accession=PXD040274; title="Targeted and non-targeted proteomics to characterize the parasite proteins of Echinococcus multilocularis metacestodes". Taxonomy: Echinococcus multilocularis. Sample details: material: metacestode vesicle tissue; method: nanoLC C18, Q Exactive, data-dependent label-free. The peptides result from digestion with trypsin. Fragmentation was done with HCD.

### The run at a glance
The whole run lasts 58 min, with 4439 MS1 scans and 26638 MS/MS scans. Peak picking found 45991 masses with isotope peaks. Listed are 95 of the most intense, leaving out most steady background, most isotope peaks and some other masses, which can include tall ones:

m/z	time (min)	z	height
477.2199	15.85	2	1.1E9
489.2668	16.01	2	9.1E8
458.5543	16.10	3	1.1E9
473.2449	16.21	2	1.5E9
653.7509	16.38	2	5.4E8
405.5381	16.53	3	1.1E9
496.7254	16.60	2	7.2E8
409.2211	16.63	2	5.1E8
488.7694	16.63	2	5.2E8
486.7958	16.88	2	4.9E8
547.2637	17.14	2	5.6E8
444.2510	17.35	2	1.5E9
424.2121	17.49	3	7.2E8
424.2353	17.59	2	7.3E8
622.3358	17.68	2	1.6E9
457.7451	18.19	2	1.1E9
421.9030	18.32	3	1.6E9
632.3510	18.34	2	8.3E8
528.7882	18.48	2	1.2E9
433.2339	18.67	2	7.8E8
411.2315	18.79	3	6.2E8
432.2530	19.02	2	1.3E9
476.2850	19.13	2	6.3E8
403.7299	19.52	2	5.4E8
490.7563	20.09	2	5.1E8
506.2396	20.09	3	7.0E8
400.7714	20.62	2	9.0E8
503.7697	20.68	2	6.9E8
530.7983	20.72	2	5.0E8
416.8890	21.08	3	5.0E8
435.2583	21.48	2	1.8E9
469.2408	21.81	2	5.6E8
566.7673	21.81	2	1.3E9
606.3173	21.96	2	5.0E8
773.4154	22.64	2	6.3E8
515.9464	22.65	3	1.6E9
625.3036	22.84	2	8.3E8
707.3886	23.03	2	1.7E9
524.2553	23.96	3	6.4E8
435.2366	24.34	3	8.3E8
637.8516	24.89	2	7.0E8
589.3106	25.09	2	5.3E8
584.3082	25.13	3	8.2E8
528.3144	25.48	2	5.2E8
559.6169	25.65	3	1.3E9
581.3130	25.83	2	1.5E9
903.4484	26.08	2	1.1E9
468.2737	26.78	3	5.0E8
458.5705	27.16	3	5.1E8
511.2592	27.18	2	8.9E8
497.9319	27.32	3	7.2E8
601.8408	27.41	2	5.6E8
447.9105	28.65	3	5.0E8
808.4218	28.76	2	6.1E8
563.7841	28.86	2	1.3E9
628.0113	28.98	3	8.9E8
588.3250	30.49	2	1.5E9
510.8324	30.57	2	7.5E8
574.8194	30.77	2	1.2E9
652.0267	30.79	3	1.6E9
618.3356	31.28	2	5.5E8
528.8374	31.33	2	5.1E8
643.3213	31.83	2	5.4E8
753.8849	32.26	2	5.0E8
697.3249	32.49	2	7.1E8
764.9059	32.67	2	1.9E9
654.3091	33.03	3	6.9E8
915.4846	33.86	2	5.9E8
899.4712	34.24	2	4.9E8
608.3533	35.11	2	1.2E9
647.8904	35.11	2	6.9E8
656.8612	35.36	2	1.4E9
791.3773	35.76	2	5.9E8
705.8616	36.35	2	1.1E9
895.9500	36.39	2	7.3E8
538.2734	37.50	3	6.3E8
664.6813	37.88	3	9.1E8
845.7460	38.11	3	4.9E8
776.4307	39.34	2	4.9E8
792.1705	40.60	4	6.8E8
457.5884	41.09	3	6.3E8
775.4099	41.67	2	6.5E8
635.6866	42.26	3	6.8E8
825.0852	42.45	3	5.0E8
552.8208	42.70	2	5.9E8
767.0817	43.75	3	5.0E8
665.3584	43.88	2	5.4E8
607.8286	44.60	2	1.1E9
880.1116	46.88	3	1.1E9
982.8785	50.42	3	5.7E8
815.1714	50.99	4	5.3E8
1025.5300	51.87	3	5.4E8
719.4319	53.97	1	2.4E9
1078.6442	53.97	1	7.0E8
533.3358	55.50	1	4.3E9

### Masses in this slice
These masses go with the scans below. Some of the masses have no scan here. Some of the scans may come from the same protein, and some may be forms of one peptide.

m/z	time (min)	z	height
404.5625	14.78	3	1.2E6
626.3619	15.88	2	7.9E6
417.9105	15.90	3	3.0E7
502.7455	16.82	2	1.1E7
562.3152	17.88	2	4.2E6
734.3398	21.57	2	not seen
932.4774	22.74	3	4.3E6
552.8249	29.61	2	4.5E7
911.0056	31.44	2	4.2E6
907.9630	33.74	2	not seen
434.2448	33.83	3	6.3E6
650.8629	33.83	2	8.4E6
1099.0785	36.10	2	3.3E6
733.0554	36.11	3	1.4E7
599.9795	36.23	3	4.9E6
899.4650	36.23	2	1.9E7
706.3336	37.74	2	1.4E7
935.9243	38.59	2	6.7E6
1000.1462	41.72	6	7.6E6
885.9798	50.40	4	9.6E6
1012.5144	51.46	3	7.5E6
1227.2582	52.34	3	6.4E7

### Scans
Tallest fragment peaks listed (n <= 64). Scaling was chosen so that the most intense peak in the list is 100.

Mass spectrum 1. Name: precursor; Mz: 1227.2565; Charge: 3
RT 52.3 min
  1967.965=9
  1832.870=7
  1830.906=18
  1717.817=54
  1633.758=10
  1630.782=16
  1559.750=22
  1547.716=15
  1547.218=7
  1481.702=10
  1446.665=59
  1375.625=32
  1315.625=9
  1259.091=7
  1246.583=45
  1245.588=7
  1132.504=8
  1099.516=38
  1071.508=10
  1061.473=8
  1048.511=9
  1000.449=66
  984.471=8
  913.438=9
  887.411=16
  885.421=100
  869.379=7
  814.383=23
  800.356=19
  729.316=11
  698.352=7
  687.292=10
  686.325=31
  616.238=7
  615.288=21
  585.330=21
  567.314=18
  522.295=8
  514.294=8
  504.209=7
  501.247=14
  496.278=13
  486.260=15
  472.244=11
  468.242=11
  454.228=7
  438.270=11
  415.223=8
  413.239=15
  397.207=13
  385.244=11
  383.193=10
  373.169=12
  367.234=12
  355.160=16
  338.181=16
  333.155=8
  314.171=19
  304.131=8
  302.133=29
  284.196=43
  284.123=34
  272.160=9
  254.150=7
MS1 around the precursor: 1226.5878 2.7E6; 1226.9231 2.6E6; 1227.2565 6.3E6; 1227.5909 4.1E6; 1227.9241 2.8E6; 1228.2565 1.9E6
Peak identities: no assignments
Proposed sequence: no peptide assigned

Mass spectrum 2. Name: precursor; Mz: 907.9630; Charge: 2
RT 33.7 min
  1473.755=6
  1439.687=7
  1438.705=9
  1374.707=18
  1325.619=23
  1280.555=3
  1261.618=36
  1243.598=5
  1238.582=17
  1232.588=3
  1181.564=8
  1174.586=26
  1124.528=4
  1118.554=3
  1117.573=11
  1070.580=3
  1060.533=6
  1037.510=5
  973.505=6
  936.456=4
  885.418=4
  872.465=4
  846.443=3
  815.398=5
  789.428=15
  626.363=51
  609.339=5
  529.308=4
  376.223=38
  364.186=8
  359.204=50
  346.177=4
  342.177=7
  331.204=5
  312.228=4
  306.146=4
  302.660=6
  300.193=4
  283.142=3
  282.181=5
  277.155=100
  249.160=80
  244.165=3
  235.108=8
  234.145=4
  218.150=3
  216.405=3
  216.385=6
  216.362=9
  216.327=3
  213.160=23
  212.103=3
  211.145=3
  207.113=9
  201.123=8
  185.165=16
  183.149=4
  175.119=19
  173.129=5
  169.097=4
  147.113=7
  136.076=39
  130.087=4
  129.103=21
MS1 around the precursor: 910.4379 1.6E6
Peak identities: {"277.155": "b2", "249.160": "a2", "626.363": "y6", "359.204": "y3", "136.076": "imm(Y)", "376.223": "b3", "1261.618": "y13-CH4SO", "1174.586": "y12-CH4SO", "213.160": "int(IV)", "1325.619": "y13", "175.119": "y1", "1374.707": "y14-CH4SO", "1238.582": "y12", "185.165": "int(IV-CO)", "789.428": "y7", "1438.705": "y14", "201.123": "int(LS)", "1181.564": "y11", "342.177": "y3-NH3", "973.505": "y9-CH4SO", "173.129": "int(LS-CO)", "1037.510": "y9", "609.339": "y6-NH3", "282.181": "int(VLS-H2O)", "872.465": "y8-CH4SO", "529.308": "y5", "300.193": "int(VLS)", "183.149": "int(LP-CO)", "936.456": "y8", "211.145": "int(LP)"}
Proposed sequence: YIVLSGGSTM(ox)YPGLPSR picked at isotope +1 - very strong, 99%

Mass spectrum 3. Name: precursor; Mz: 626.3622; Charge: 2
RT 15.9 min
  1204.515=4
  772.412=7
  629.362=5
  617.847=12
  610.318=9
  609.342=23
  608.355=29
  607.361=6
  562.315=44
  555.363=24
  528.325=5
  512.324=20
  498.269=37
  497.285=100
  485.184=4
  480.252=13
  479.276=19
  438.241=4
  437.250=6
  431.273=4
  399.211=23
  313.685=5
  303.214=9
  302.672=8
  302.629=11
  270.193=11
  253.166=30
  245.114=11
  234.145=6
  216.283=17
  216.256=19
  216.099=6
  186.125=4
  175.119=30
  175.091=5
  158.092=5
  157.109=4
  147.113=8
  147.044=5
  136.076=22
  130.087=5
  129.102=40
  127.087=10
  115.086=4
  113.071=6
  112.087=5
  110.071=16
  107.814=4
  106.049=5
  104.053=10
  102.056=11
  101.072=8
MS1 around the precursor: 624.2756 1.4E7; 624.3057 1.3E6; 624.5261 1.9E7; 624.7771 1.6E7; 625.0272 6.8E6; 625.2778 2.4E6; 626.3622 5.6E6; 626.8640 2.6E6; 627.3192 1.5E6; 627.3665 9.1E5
Peak identities: {"129.102": "y1-H2O", "253.166": "b2-NH3", "608.355": "y5-NH3", "609.342": "b5-H2O", "512.324": "b4", "479.276": "int(PPQR)", "617.847": "prec-NH3 2+", "102.056": "imm(E)", "270.193": "b2", "610.318": "b5-NH3", "303.214": "y2", "147.113": "y1", "101.072": "imm(Q)", "112.087": "imm(R-NH3)", "130.087": "y1-NH3", "528.325": "y4", "431.273": "y3"}
Proposed sequence: IRIEDPPQRK - strong, 95%

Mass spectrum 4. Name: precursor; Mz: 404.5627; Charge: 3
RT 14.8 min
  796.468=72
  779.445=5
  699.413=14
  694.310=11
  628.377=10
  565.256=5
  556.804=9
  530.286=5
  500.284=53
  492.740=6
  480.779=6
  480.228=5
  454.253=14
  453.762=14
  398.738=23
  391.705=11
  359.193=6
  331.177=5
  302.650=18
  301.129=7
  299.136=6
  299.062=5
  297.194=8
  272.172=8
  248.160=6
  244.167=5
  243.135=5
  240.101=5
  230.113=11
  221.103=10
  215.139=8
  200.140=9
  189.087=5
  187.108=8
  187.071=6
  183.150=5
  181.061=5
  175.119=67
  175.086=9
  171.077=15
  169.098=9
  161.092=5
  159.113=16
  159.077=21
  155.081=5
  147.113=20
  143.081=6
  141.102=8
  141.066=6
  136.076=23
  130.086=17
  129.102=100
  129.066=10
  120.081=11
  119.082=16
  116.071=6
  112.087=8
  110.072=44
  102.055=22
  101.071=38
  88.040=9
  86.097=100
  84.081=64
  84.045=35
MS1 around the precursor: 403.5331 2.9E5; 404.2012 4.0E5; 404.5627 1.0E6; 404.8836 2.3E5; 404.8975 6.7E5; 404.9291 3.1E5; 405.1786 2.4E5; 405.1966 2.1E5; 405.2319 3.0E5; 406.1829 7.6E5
Peak identities: {"86.097": "imm(L/I)", "796.468": "y7", "175.119": "y1", "84.081": "imm(K-NH3)", "500.284": "y4", "101.071": "imm(Q)", "84.045": "imm(Q-NH3)", "398.738": "y7 2+", "159.113": "a2", "699.413": "y6", "453.762": "y8-H2O 2+", "454.253": "y8-NH3 2+", "628.377": "y5", "556.804": "y10 2+", "88.040": "imm(D)", "169.098": "b2-H2O", "187.108": "b2", "112.087": "imm(R-NH3)", "297.194": "int(PAK)", "779.445": "y7-NH3"}
Proposed sequence: VSTQPAKPIDR - very strong, 99%

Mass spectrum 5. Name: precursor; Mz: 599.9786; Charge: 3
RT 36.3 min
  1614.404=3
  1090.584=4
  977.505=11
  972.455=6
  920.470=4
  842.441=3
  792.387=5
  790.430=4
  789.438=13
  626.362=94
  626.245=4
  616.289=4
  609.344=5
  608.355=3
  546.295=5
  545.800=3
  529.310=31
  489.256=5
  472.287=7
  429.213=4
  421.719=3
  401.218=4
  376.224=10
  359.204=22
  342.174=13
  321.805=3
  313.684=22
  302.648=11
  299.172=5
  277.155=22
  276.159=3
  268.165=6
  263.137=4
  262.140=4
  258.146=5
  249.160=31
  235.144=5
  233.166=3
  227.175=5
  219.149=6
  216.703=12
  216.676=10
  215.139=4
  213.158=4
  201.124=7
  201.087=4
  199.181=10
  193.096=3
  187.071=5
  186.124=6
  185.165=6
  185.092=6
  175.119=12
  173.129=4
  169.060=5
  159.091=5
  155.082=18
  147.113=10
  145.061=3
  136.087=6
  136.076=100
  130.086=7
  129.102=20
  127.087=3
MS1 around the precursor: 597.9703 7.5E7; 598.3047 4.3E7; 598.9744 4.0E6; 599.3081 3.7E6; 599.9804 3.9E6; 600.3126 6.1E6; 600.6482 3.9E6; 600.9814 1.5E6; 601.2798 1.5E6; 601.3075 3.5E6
Peak identities: {"136.076": "imm(Y)", "626.362": "y6", "249.160": "a2", "529.310": "y5", "277.155": "b2", "313.684": "y6 2+", "359.204": "y3", "155.082": "int(PG)", "342.174": "y3-NH3", "175.119": "y1", "376.224": "b3", "472.287": "y4", "201.124": "int(LS)", "185.165": "int(IV-CO)", "185.092": "int(PS)", "268.165": "int(PGL)", "258.146": "int(LSG)", "173.129": "int(LS-CO)", "213.158": "int(IV)", "920.470": "y8", "608.355": "y6-H2O", "145.061": "int(SG)", "127.087": "int(PG-CO)"}
Proposed sequence: YIVLSGGSTMYPGLPSR - very strong, 99%

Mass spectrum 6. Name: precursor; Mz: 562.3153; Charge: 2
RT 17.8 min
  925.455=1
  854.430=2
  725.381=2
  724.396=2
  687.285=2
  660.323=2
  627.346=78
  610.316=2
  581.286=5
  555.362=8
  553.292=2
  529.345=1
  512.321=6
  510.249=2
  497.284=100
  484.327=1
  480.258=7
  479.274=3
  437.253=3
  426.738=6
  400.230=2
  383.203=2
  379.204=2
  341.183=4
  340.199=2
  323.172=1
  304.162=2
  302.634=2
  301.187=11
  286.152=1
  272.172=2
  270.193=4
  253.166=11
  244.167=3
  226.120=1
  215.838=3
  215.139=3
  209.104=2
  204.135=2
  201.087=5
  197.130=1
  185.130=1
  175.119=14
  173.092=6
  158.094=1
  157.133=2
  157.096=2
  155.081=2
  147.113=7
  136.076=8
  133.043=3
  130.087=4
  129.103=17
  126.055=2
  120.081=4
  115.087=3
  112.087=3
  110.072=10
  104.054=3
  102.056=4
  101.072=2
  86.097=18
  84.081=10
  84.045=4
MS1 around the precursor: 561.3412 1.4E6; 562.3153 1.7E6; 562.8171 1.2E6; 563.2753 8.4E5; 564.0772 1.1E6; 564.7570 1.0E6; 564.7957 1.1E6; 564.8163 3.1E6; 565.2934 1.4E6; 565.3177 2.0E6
Compared with scan 3, this peptide measures about 128.09 Da lighter. Shared peaks include that scan's b2 and b4. Moved by the same mass: scan 3's y2 to 175.119 (y1 here), y4 to 400.230 (y3 here).
Peak identities: {"497.284": "y4", "627.346": "b5", "86.097": "imm(L/I)", "175.119": "y1", "253.166": "b2-NH3", "480.258": "y4-NH3", "512.321": "b4", "102.056": "imm(E)", "270.193": "b2", "84.045": "imm(E-H2O)", "479.274": "y4-H2O", "112.087": "imm(R-NH3)", "101.072": "imm(Q)", "854.430": "y7", "400.230": "y3", "610.316": "b5-NH3", "383.203": "y3-NH3", "724.396": "b6", "286.152": "y2-NH3", "323.172": "int(PPQ)", "484.327": "a4", "158.094": "y1-NH3", "226.120": "int(PQ)"}
Proposed sequence: IRIEDPPQR - very strong, 99%

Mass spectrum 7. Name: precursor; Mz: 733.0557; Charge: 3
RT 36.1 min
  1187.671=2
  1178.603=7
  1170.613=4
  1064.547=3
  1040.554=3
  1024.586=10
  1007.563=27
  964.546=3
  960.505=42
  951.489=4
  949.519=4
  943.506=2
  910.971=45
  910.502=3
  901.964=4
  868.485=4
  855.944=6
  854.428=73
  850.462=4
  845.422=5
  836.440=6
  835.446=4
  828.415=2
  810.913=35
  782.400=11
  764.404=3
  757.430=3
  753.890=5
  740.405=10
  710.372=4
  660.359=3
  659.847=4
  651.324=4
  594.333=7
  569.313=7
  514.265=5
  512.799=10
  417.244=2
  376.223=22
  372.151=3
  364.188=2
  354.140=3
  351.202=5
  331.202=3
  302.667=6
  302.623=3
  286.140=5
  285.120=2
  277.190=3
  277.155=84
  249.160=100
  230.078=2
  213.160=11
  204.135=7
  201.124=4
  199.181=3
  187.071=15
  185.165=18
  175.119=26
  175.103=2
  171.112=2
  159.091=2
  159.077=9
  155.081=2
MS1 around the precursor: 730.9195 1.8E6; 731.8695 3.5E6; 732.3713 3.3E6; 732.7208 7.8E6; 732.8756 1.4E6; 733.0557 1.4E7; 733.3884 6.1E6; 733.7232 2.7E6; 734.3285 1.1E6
Peak identities: {"249.160": "a2", "277.155": "b2", "854.428": "y16 2+", "910.971": "y17 2+", "960.505": "y18 2+", "810.913": "y15 2+", "1007.563": "y9-NH3", "175.119": "y1", "376.223": "b3", "185.165": "int(IV-CO)", "782.400": "y14 2+", "213.160": "int(IV)", "512.799": "y9 2+", "740.405": "y6-NH3", "1024.586": "y9", "594.333": "y10 2+", "753.890": "y13 2+", "845.422": "y16-H2O 2+", "951.489": "y18-H2O 2+", "659.847": "y11 2+", "201.124": "int(LS)", "901.964": "y17-H2O 2+", "710.372": "y12 2+", "757.430": "y6", "910.502": "y8-NH3", "155.081": "int(PG)", "171.112": "int(GL)", "417.244": "y3"}
Proposed sequence: YIVLSGGSTMYPGLPSRLER picked at isotope +1 - very strong, 99%

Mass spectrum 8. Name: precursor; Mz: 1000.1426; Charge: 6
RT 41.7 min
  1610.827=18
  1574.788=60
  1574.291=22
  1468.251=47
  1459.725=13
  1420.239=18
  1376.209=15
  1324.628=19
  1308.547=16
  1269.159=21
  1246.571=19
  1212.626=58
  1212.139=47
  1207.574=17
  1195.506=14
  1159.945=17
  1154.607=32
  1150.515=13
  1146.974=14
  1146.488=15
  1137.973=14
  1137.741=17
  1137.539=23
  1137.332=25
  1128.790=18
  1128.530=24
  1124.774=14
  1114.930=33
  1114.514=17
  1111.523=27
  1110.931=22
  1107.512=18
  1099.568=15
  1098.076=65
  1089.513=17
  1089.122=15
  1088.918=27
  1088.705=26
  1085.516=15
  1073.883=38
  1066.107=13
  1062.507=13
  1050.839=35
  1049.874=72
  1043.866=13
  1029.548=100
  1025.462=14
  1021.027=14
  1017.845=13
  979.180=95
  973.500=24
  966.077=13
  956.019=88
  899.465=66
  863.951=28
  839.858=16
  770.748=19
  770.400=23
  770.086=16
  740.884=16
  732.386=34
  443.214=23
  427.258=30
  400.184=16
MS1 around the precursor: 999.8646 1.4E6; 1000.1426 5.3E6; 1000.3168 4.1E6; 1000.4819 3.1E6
Peak identities: no assignments
Proposed sequence: not identified

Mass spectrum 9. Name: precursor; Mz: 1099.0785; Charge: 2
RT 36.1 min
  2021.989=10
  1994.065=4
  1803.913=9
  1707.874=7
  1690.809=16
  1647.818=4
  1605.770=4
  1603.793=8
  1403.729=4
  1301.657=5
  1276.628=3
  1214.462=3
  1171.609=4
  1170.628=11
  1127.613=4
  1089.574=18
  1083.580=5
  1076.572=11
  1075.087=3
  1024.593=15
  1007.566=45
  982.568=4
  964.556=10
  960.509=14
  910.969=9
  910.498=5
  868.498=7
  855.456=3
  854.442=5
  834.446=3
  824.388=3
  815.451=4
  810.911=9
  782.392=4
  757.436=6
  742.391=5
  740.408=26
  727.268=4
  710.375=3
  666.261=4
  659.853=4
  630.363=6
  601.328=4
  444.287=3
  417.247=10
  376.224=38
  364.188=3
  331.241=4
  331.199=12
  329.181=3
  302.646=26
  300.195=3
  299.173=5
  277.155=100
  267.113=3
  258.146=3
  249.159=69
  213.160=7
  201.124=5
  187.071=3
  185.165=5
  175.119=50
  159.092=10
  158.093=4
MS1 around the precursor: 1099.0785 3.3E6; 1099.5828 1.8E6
Peak identities: {"277.155": "b2", "249.159": "a2", "175.119": "y1", "1007.566": "y9-NH3", "376.224": "b3", "740.408": "y6-NH3", "1089.574": "prec-H2O 2+", "1690.809": "y16-NH3", "1024.593": "y9", "960.509": "y18 2+", "1170.628": "y10-NH3", "417.247": "y3", "810.911": "y15 2+", "910.969": "y17 2+", "1803.913": "y17-NH3", "1603.793": "y15-NH3", "213.160": "int(IV)", "1707.874": "y16", "757.436": "y6", "854.442": "y16 2+", "185.165": "int(IV-CO)", "1301.657": "y11-NH3", "910.498": "y8-NH3", "201.124": "int(LS)", "158.093": "y1-NH3", "659.853": "y11 2+", "782.392": "y14 2+", "258.146": "int(LSG)", "710.375": "y12 2+", "300.195": "int(VLS)"}
Proposed sequence: YIVLSGGSTMYPGLPSRLER picked at isotope +1 - very strong, 99%

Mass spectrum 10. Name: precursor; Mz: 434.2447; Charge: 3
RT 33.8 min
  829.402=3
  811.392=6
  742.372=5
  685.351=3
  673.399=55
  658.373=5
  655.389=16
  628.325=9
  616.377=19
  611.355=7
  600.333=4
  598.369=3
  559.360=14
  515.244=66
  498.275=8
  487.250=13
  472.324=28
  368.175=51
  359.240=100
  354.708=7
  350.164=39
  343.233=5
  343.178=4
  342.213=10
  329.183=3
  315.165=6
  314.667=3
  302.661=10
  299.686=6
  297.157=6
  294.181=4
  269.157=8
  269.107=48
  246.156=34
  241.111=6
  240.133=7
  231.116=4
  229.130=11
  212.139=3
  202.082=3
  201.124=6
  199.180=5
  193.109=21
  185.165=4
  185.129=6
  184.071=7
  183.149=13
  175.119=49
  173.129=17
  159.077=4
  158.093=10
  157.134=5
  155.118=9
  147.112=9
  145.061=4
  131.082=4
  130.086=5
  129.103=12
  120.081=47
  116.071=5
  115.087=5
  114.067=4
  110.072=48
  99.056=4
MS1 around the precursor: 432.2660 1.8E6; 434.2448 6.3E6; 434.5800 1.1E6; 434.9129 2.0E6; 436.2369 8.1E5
Peak identities: {"359.240": "y3", "515.244": "b4", "673.399": "y7", "368.175": "b3", "175.119": "y1", "269.107": "b2", "110.072": "imm(H)", "120.081": "imm(F)", "350.164": "b3-H2O", "246.156": "y2", "472.324": "y4", "616.377": "y6", "173.129": "int(SI-CO)", "655.389": "y7-H2O", "559.360": "y5", "487.250": "a4", "229.130": "y2-NH3", "158.093": "y1-NH3", "342.213": "y3-NH3", "628.325": "b5", "184.071": "int(GGS-H2O)", "241.111": "a2", "201.124": "int(SI)", "299.686": "y6-H2O 2+", "315.165": "int(LGGS)", "811.392": "b8-H2O", "185.129": "int(LA)", "742.372": "b7", "157.134": "int(LA-CO)", "600.333": "a5", "343.178": "b6 2+", "145.061": "int(GS)", "231.116": "int(MV)", "685.351": "b6", "202.082": "int(GGS)", "598.369": "y6-H2O", "829.402": "b8", "314.667": "b5 2+"}
Proposed sequence: HMVFLGGSILAR - very strong, 99%

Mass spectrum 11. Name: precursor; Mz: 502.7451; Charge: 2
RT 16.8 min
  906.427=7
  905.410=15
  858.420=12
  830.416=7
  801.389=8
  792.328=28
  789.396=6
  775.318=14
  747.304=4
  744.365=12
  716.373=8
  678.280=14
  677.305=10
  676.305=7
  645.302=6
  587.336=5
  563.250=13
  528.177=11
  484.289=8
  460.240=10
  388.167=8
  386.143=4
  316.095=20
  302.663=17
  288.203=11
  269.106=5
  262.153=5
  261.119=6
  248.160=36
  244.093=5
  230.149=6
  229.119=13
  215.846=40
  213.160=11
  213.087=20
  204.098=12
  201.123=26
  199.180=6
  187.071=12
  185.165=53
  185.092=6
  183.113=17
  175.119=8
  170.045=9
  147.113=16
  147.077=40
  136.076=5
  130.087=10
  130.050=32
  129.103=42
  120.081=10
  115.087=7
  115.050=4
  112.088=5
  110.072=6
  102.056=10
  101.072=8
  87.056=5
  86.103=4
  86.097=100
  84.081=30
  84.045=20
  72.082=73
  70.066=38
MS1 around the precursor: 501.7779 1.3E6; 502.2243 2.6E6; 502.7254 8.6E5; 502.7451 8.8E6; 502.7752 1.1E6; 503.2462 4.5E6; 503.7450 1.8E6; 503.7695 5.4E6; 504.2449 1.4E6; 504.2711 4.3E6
Peak identities: {"86.097": "imm(L/I)", "72.082": "imm(V)", "185.165": "a2", "147.077": "y1", "130.050": "y1-NH3", "792.328": "y7", "201.123": "int(LD-CO)", "84.045": "imm(E-H2O)", "905.410": "y8", "229.119": "int(LD)", "858.420": "b8", "744.365": "b6", "204.098": "y2", "187.071": "y2-NH3", "213.160": "b2", "677.305": "y6", "102.056": "imm(E)", "716.373": "a6", "484.289": "b4", "101.072": "imm(Q)", "801.389": "b7", "830.416": "a8", "261.119": "y3", "244.093": "y3-NH3", "87.056": "int(GG-CO)", "112.088": "imm(R-NH3)", "115.050": "int(GG)"}
Proposed sequence: VLDRMEGGQ - very strong, 99%

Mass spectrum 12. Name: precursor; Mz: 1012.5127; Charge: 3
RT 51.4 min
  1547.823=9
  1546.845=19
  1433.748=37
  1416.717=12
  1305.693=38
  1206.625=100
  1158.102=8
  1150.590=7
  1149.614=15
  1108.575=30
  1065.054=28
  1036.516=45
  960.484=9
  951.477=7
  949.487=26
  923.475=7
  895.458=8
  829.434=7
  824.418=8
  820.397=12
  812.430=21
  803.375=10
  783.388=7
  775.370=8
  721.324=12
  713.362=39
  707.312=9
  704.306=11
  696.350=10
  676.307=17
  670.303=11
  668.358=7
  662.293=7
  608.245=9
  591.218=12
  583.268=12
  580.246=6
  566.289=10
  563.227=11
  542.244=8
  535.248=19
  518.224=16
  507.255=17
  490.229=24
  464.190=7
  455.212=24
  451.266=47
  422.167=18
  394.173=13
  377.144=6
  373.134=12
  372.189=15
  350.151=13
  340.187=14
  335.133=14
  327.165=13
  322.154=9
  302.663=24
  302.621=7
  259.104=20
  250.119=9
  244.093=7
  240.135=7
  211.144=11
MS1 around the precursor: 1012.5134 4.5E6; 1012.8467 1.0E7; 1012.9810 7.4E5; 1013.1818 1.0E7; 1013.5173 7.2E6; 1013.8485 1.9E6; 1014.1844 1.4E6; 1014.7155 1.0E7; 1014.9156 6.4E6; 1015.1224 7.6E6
Peak identities: {"1206.625": "y10", "451.266": "y3", "1036.516": "y8", "713.362": "y5", "1305.693": "y11", "1433.748": "y12", "1108.575": "y19 2+", "1065.054": "y18 2+", "949.487": "y7", "455.212": "int(PIED)", "812.430": "y6", "259.104": "int(SGN)", "1546.845": "y13", "535.248": "b5", "422.167": "int(SGNY)", "507.255": "a5", "518.224": "b5-NH3", "372.189": "b4", "1149.614": "y9", "340.187": "int(PIE)", "335.133": "int(GNY)", "350.151": "int(YW)", "721.324": "b6", "820.397": "b7", "373.134": "int(EDQ)", "1416.717": "y12-NH3", "583.268": "int(PIEDQ)", "211.144": "int(PI)", "704.306": "b6-NH3", "566.289": "y4", "803.375": "b7-NH3", "322.154": "int(YW-CO)", "895.458": "y15 2+", "1158.102": "y20 2+", "240.135": "b3-H2O", "951.477": "y16-NH3 2+", "464.190": "int(NYW)", "829.434": "y14-NH3 2+", "244.093": "int(DQ)"}
Proposed sequence: LSGNYWVSPIEDQLQVGLSHVFDYIR - very strong, 99%

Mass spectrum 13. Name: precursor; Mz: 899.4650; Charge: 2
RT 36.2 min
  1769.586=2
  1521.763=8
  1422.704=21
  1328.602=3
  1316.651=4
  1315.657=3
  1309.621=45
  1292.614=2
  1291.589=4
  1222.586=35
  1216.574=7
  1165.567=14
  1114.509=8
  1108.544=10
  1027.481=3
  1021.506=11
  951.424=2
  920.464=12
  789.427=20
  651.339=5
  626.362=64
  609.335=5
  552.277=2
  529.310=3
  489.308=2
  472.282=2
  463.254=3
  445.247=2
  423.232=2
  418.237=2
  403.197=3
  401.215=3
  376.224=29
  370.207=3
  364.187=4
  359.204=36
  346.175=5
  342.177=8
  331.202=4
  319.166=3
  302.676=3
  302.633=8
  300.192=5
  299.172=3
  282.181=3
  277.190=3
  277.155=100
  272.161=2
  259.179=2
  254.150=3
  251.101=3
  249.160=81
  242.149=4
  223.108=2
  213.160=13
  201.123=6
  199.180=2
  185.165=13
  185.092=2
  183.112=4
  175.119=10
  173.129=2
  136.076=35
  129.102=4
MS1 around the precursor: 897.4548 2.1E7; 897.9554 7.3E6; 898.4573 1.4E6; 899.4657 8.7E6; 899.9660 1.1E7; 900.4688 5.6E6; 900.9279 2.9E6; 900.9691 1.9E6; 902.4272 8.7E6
Same neutral mass as scan 5, at another charge and at about the same time. The peaks in common include that scan's b2, b3, y1, y3, y4, y5, y6 and y8.
Peak identities: {"277.155": "b2", "249.160": "a2", "626.362": "y6", "1309.621": "y13", "359.204": "y3", "136.076": "imm(Y)", "1222.586": "y12", "376.224": "b3", "1422.704": "y14", "789.427": "y7", "1165.567": "y11", "185.165": "int(IV-CO)", "213.160": "int(IV)", "920.464": "y8", "1021.506": "y9", "175.119": "y1", "1108.544": "y10", "1521.763": "y15", "342.177": "y3-NH3", "201.123": "int(LS)", "609.335": "y6-NH3", "300.192": "int(VLS)", "183.112": "int(LS-H2O)", "529.310": "y5", "282.181": "int(VLS-H2O)", "489.308": "b4", "472.282": "y4", "185.092": "int(PS)", "173.129": "int(LS-CO)"}
Proposed sequence: YIVLSGGSTMYPGLPSR - very strong, 99%

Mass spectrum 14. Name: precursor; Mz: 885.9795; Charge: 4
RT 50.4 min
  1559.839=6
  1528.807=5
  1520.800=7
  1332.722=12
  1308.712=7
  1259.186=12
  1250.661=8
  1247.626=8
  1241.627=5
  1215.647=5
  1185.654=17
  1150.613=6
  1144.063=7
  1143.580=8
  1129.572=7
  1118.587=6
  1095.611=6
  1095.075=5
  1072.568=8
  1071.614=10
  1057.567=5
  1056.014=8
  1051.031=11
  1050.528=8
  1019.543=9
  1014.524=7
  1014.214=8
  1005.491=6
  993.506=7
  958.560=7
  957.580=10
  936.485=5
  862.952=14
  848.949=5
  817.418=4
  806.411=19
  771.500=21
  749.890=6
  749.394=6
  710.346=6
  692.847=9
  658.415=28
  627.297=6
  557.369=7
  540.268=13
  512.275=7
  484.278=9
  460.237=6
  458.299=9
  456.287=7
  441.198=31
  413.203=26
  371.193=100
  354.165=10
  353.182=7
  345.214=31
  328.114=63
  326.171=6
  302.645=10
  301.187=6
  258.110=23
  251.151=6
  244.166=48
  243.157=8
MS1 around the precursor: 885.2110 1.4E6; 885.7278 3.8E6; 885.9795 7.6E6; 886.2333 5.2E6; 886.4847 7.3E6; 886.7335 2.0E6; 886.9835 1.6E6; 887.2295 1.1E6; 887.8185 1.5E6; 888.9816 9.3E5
Peak identities: {"371.193": "b3", "328.114": "int(PDD)", "244.166": "y2", "345.214": "y3", "441.198": "int(IPDD)", "658.415": "y6", "258.110": "int(QE)", "771.500": "y7", "1185.654": "y10", "540.268": "int(PDDIV)", "1332.722": "y11", "1259.186": "y21 2+", "1071.614": "y9", "354.165": "b3-NH3", "957.580": "y8", "484.278": "b4", "1019.543": "y26 3+", "458.299": "y4", "1250.661": "y21-NH3 2+", "353.182": "b3-H2O", "1308.712": "y22 2+", "557.369": "y5", "251.151": "int(HL)", "627.297": "int(PDDIVS)", "1559.839": "y13", "1150.613": "y19-NH3 2+", "326.171": "int(IPD)", "1095.075": "y18 2+", "1528.807": "y26 2+", "1215.647": "y20 2+"}
Proposed sequence: IQEIPDDIVSLQHLEHLNLFNNWITVITPK picked at isotope +1 - very strong, 99%

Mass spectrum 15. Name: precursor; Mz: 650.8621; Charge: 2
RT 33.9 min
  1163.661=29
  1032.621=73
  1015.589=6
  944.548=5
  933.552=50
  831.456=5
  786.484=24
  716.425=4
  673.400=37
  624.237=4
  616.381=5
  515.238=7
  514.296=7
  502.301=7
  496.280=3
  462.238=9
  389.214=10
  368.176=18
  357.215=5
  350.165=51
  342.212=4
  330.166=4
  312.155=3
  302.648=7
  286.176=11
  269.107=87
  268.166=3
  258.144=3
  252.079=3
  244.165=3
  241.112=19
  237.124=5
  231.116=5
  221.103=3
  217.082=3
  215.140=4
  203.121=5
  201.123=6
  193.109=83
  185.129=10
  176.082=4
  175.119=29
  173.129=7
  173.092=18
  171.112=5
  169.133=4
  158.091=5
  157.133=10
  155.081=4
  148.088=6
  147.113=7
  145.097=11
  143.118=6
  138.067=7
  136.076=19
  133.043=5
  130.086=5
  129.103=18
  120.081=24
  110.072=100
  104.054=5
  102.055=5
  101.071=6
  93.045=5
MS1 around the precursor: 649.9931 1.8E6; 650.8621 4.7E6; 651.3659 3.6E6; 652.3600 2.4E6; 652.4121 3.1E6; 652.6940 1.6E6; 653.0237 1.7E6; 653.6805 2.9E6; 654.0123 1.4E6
The same neutral mass as scan 10, at another charge and at about the same time. Shared peaks include scan 10's b2, b3, y1, y6 and y7.
Peak identities: {"110.072": "imm(H)", "269.107": "b2", "1032.621": "y10", "350.165": "b3-H2O", "933.552": "y9", "673.400": "y7", "175.119": "y1", "1163.661": "y11", "120.081": "imm(F)", "786.484": "y8", "241.112": "a2", "368.176": "b3", "185.129": "int(LA)", "157.133": "int(LA-CO)", "173.129": "int(SI-CO)", "1015.589": "y10-NH3", "143.118": "int(LG-CO)", "201.123": "int(SI)", "203.121": "int(MV-CO)", "616.381": "y6", "104.054": "imm(M)", "171.112": "int(LG)", "231.116": "int(MV)", "158.091": "y1-NH3", "342.212": "y3-NH3", "258.144": "int(GSI)"}
Proposed sequence: HMVFLGGSILAR - very strong, 99%

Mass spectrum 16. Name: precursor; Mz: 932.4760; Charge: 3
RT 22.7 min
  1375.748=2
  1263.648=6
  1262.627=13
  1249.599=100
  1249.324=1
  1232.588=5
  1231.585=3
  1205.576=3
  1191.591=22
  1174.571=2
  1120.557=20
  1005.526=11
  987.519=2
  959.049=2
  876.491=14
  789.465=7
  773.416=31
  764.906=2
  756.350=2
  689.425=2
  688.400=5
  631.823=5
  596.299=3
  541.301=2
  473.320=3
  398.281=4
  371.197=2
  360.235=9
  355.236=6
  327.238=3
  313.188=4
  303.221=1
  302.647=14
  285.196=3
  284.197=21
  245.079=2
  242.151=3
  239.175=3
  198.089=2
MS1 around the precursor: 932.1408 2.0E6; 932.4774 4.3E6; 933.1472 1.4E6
Peak identities: no assignments
Proposed sequence: no reliable match

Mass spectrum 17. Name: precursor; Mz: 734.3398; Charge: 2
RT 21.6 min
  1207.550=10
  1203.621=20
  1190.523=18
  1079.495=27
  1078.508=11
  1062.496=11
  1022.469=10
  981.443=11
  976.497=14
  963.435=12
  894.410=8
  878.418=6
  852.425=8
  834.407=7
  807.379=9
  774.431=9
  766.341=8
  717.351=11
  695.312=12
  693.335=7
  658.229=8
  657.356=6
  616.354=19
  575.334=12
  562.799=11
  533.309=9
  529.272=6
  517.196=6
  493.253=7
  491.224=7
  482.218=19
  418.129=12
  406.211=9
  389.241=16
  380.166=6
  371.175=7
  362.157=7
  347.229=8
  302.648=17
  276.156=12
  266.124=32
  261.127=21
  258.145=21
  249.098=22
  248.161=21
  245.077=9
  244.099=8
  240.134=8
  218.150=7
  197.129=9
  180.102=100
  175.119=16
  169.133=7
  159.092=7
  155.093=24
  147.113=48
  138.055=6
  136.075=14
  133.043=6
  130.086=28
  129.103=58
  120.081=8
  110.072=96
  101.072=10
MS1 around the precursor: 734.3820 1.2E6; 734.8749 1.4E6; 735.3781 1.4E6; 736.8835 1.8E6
Peak identities: {"129.103": "y1-H2O", "147.113": "y1", "130.086": "y1-NH3", "1079.495": "y10", "261.127": "b2", "248.161": "y2", "1190.523": "y11-NH3", "101.072": "imm(Q)", "1022.469": "y9", "1207.550": "y11", "197.129": "b2-CH4SO", "533.309": "y4", "807.379": "y6", "347.229": "y3", "371.175": "b3-H2O", "159.092": "imm(W)", "693.335": "y5", "133.043": "imm(C(cam))", "878.418": "y7"}
Proposed sequence: LM(ox)QGGSANC(cam)WVTK - very strong, 99%

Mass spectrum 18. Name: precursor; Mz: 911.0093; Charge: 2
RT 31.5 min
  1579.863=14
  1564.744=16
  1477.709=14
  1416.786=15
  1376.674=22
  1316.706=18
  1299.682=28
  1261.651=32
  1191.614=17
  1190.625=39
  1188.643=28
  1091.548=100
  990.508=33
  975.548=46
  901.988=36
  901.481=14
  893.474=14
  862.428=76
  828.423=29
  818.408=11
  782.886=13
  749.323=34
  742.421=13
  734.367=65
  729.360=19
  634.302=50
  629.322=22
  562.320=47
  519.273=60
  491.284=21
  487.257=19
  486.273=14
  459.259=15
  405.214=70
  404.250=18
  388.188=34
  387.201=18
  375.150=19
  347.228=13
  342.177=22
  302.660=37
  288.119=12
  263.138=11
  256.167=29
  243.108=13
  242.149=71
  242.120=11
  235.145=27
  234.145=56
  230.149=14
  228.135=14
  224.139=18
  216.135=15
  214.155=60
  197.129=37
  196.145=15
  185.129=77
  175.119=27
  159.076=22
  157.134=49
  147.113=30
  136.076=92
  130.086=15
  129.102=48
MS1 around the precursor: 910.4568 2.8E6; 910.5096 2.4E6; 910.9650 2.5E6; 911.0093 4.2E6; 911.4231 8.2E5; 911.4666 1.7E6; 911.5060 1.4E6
Peak identities: {"136.076": "imm(Y)", "242.149": "b2", "405.214": "b3", "734.367": "y8", "214.155": "a2", "234.145": "y2", "129.102": "y1-H2O", "562.320": "y6", "975.548": "y10", "901.988": "prec-NH3 2+", "388.188": "b3-NH3", "147.113": "y1", "828.423": "b7-NH3", "1188.643": "y12", "1299.682": "y13-NH3", "235.145": "int(YV-CO)", "342.177": "int(VQN)", "159.076": "int(AS)", "491.284": "y5", "729.360": "b6-NH3", "487.257": "b4-NH3", "404.250": "y4", "224.139": "b2-H2O", "387.201": "b3-H2O", "1316.706": "y13", "216.135": "y2-H2O", "130.086": "y1-NH3", "228.135": "int(VQ)", "486.273": "b4-H2O", "347.228": "y3", "243.108": "int(QN)", "263.138": "int(YV)"}
Proposed sequence: QLYVQNVLKGDASGLSK picked at isotope +1 - strong, 90%

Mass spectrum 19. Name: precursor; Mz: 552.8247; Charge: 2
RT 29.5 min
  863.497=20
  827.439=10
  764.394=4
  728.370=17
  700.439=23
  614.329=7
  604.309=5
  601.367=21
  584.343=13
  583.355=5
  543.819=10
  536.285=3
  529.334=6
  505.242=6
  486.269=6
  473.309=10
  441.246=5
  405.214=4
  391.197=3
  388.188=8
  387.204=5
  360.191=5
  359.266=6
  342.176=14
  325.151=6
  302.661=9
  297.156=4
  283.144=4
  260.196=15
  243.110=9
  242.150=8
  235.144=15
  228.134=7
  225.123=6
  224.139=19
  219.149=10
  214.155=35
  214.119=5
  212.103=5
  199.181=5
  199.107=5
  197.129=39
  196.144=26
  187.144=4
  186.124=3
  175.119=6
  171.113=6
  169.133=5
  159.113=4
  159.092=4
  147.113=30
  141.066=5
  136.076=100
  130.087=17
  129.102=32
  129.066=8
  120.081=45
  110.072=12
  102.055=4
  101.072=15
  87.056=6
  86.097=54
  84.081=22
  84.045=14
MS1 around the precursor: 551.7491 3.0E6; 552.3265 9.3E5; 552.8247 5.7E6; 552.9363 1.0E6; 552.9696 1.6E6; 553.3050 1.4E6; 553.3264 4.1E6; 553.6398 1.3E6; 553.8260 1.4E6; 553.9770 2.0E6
Peak identities: {"136.076": "imm(Y)", "86.097": "imm(L/I)", "214.155": "a2", "129.102": "y1-H2O", "147.113": "y1", "700.439": "y6", "84.081": "imm(K-NH3)", "601.367": "y5", "863.497": "y7", "224.139": "b2-H2O", "130.087": "y1-NH3", "728.370": "b6-H2O", "101.072": "a1", "260.196": "y2", "342.176": "int(VQN)", "84.045": "imm(Q-NH3)", "584.343": "y5-NH3", "473.309": "y4", "543.819": "prec-H2O 2+", "827.439": "b7-H2O", "243.110": "int(QN)", "388.188": "b3-NH3", "242.150": "b2", "228.134": "int(VQ)", "614.329": "b5-H2O", "505.242": "int(YVQN)", "225.123": "b2-NH3", "486.269": "b4-H2O", "87.056": "imm(N)", "359.266": "y3", "214.119": "int(NV)", "387.204": "b3-H2O", "441.246": "int(VQNV)", "405.214": "b3", "186.124": "int(NV-CO)", "391.197": "int(YVQ)"}
Proposed sequence: QLYVQNVLK - very strong, 99%

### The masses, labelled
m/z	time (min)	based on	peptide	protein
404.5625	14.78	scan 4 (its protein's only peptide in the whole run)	VSTQPAKPIDR	Eukaryotic release factor 3 erfs (A0A068Y9V6) (rests on one peptide)
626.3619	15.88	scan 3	IRIEDPPQRK	Actin protein 2 B (A0A068YDY9)
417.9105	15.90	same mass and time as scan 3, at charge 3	IRIEDPPQRK	Actin protein 2 B (A0A068YDY9)
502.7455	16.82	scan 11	VLDRMEGGQ	Actin protein 2 B (A0A068YDY9)
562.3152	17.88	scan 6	IRIEDPPQR	Actin protein 2 B (A0A068YDY9)
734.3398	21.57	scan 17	LM(ox)QGGSANC(cam)WVTK	Actin protein 2 B (A0A068YDY9)
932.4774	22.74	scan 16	no label	-
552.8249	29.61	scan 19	QLYVQNVLK	Actin protein 2 B (A0A068YDY9)
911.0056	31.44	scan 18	QLYVQNVLKGDASGLSK picked at isotope +1	Actin protein 2 B (A0A068YDY9)
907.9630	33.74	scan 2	YIVLSGGSTM(ox)YPGLPSR picked at isotope +1	Actin protein 2 B (A0A068YDY9)
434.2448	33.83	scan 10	HMVFLGGSILAR	Actin protein 2 B (A0A068YDY9)
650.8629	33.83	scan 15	HMVFLGGSILAR	Actin protein 2 B (A0A068YDY9)
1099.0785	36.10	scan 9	YIVLSGGSTMYPGLPSRLER picked at isotope +1	Actin protein 2 B (A0A068YDY9)
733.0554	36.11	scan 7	YIVLSGGSTMYPGLPSRLER picked at isotope +1	Actin protein 2 B (A0A068YDY9)
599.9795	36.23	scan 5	YIVLSGGSTMYPGLPSR	Actin protein 2 B (A0A068YDY9)
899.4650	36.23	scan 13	YIVLSGGSTMYPGLPSR	Actin protein 2 B (A0A068YDY9)
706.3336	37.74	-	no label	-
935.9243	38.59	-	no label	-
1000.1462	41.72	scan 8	no label	-
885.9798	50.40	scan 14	IQEIPDDIVSLQHLEHLNLFNNWITVITPK picked at isotope +1	Ras suppressor protein 1 (A0A068Y9R5)
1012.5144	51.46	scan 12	LSGNYWVSPIEDQLQVGLSHVFDYIR	Ras suppressor protein 1 (A0A068Y9R5)
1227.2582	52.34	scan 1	no label	-

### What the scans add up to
- Scans 2, 3, 5, 6, 7, 9, 10, 11, 13, 15, 17, 18 and 19: 9 peptides of Actin protein 2 B (EmuJ_000801400, A0A068YDY9). These scans cover residues 302-321, 325-341, 344-378 and 388-396 of its 396 residues.
- Scans 12 and 14: 2 peptides of Ras suppressor protein 1 (EmuJ_000893000, A0A068Y9R5). These scans cover residues 65-94 and 224-249 of its 281 residues.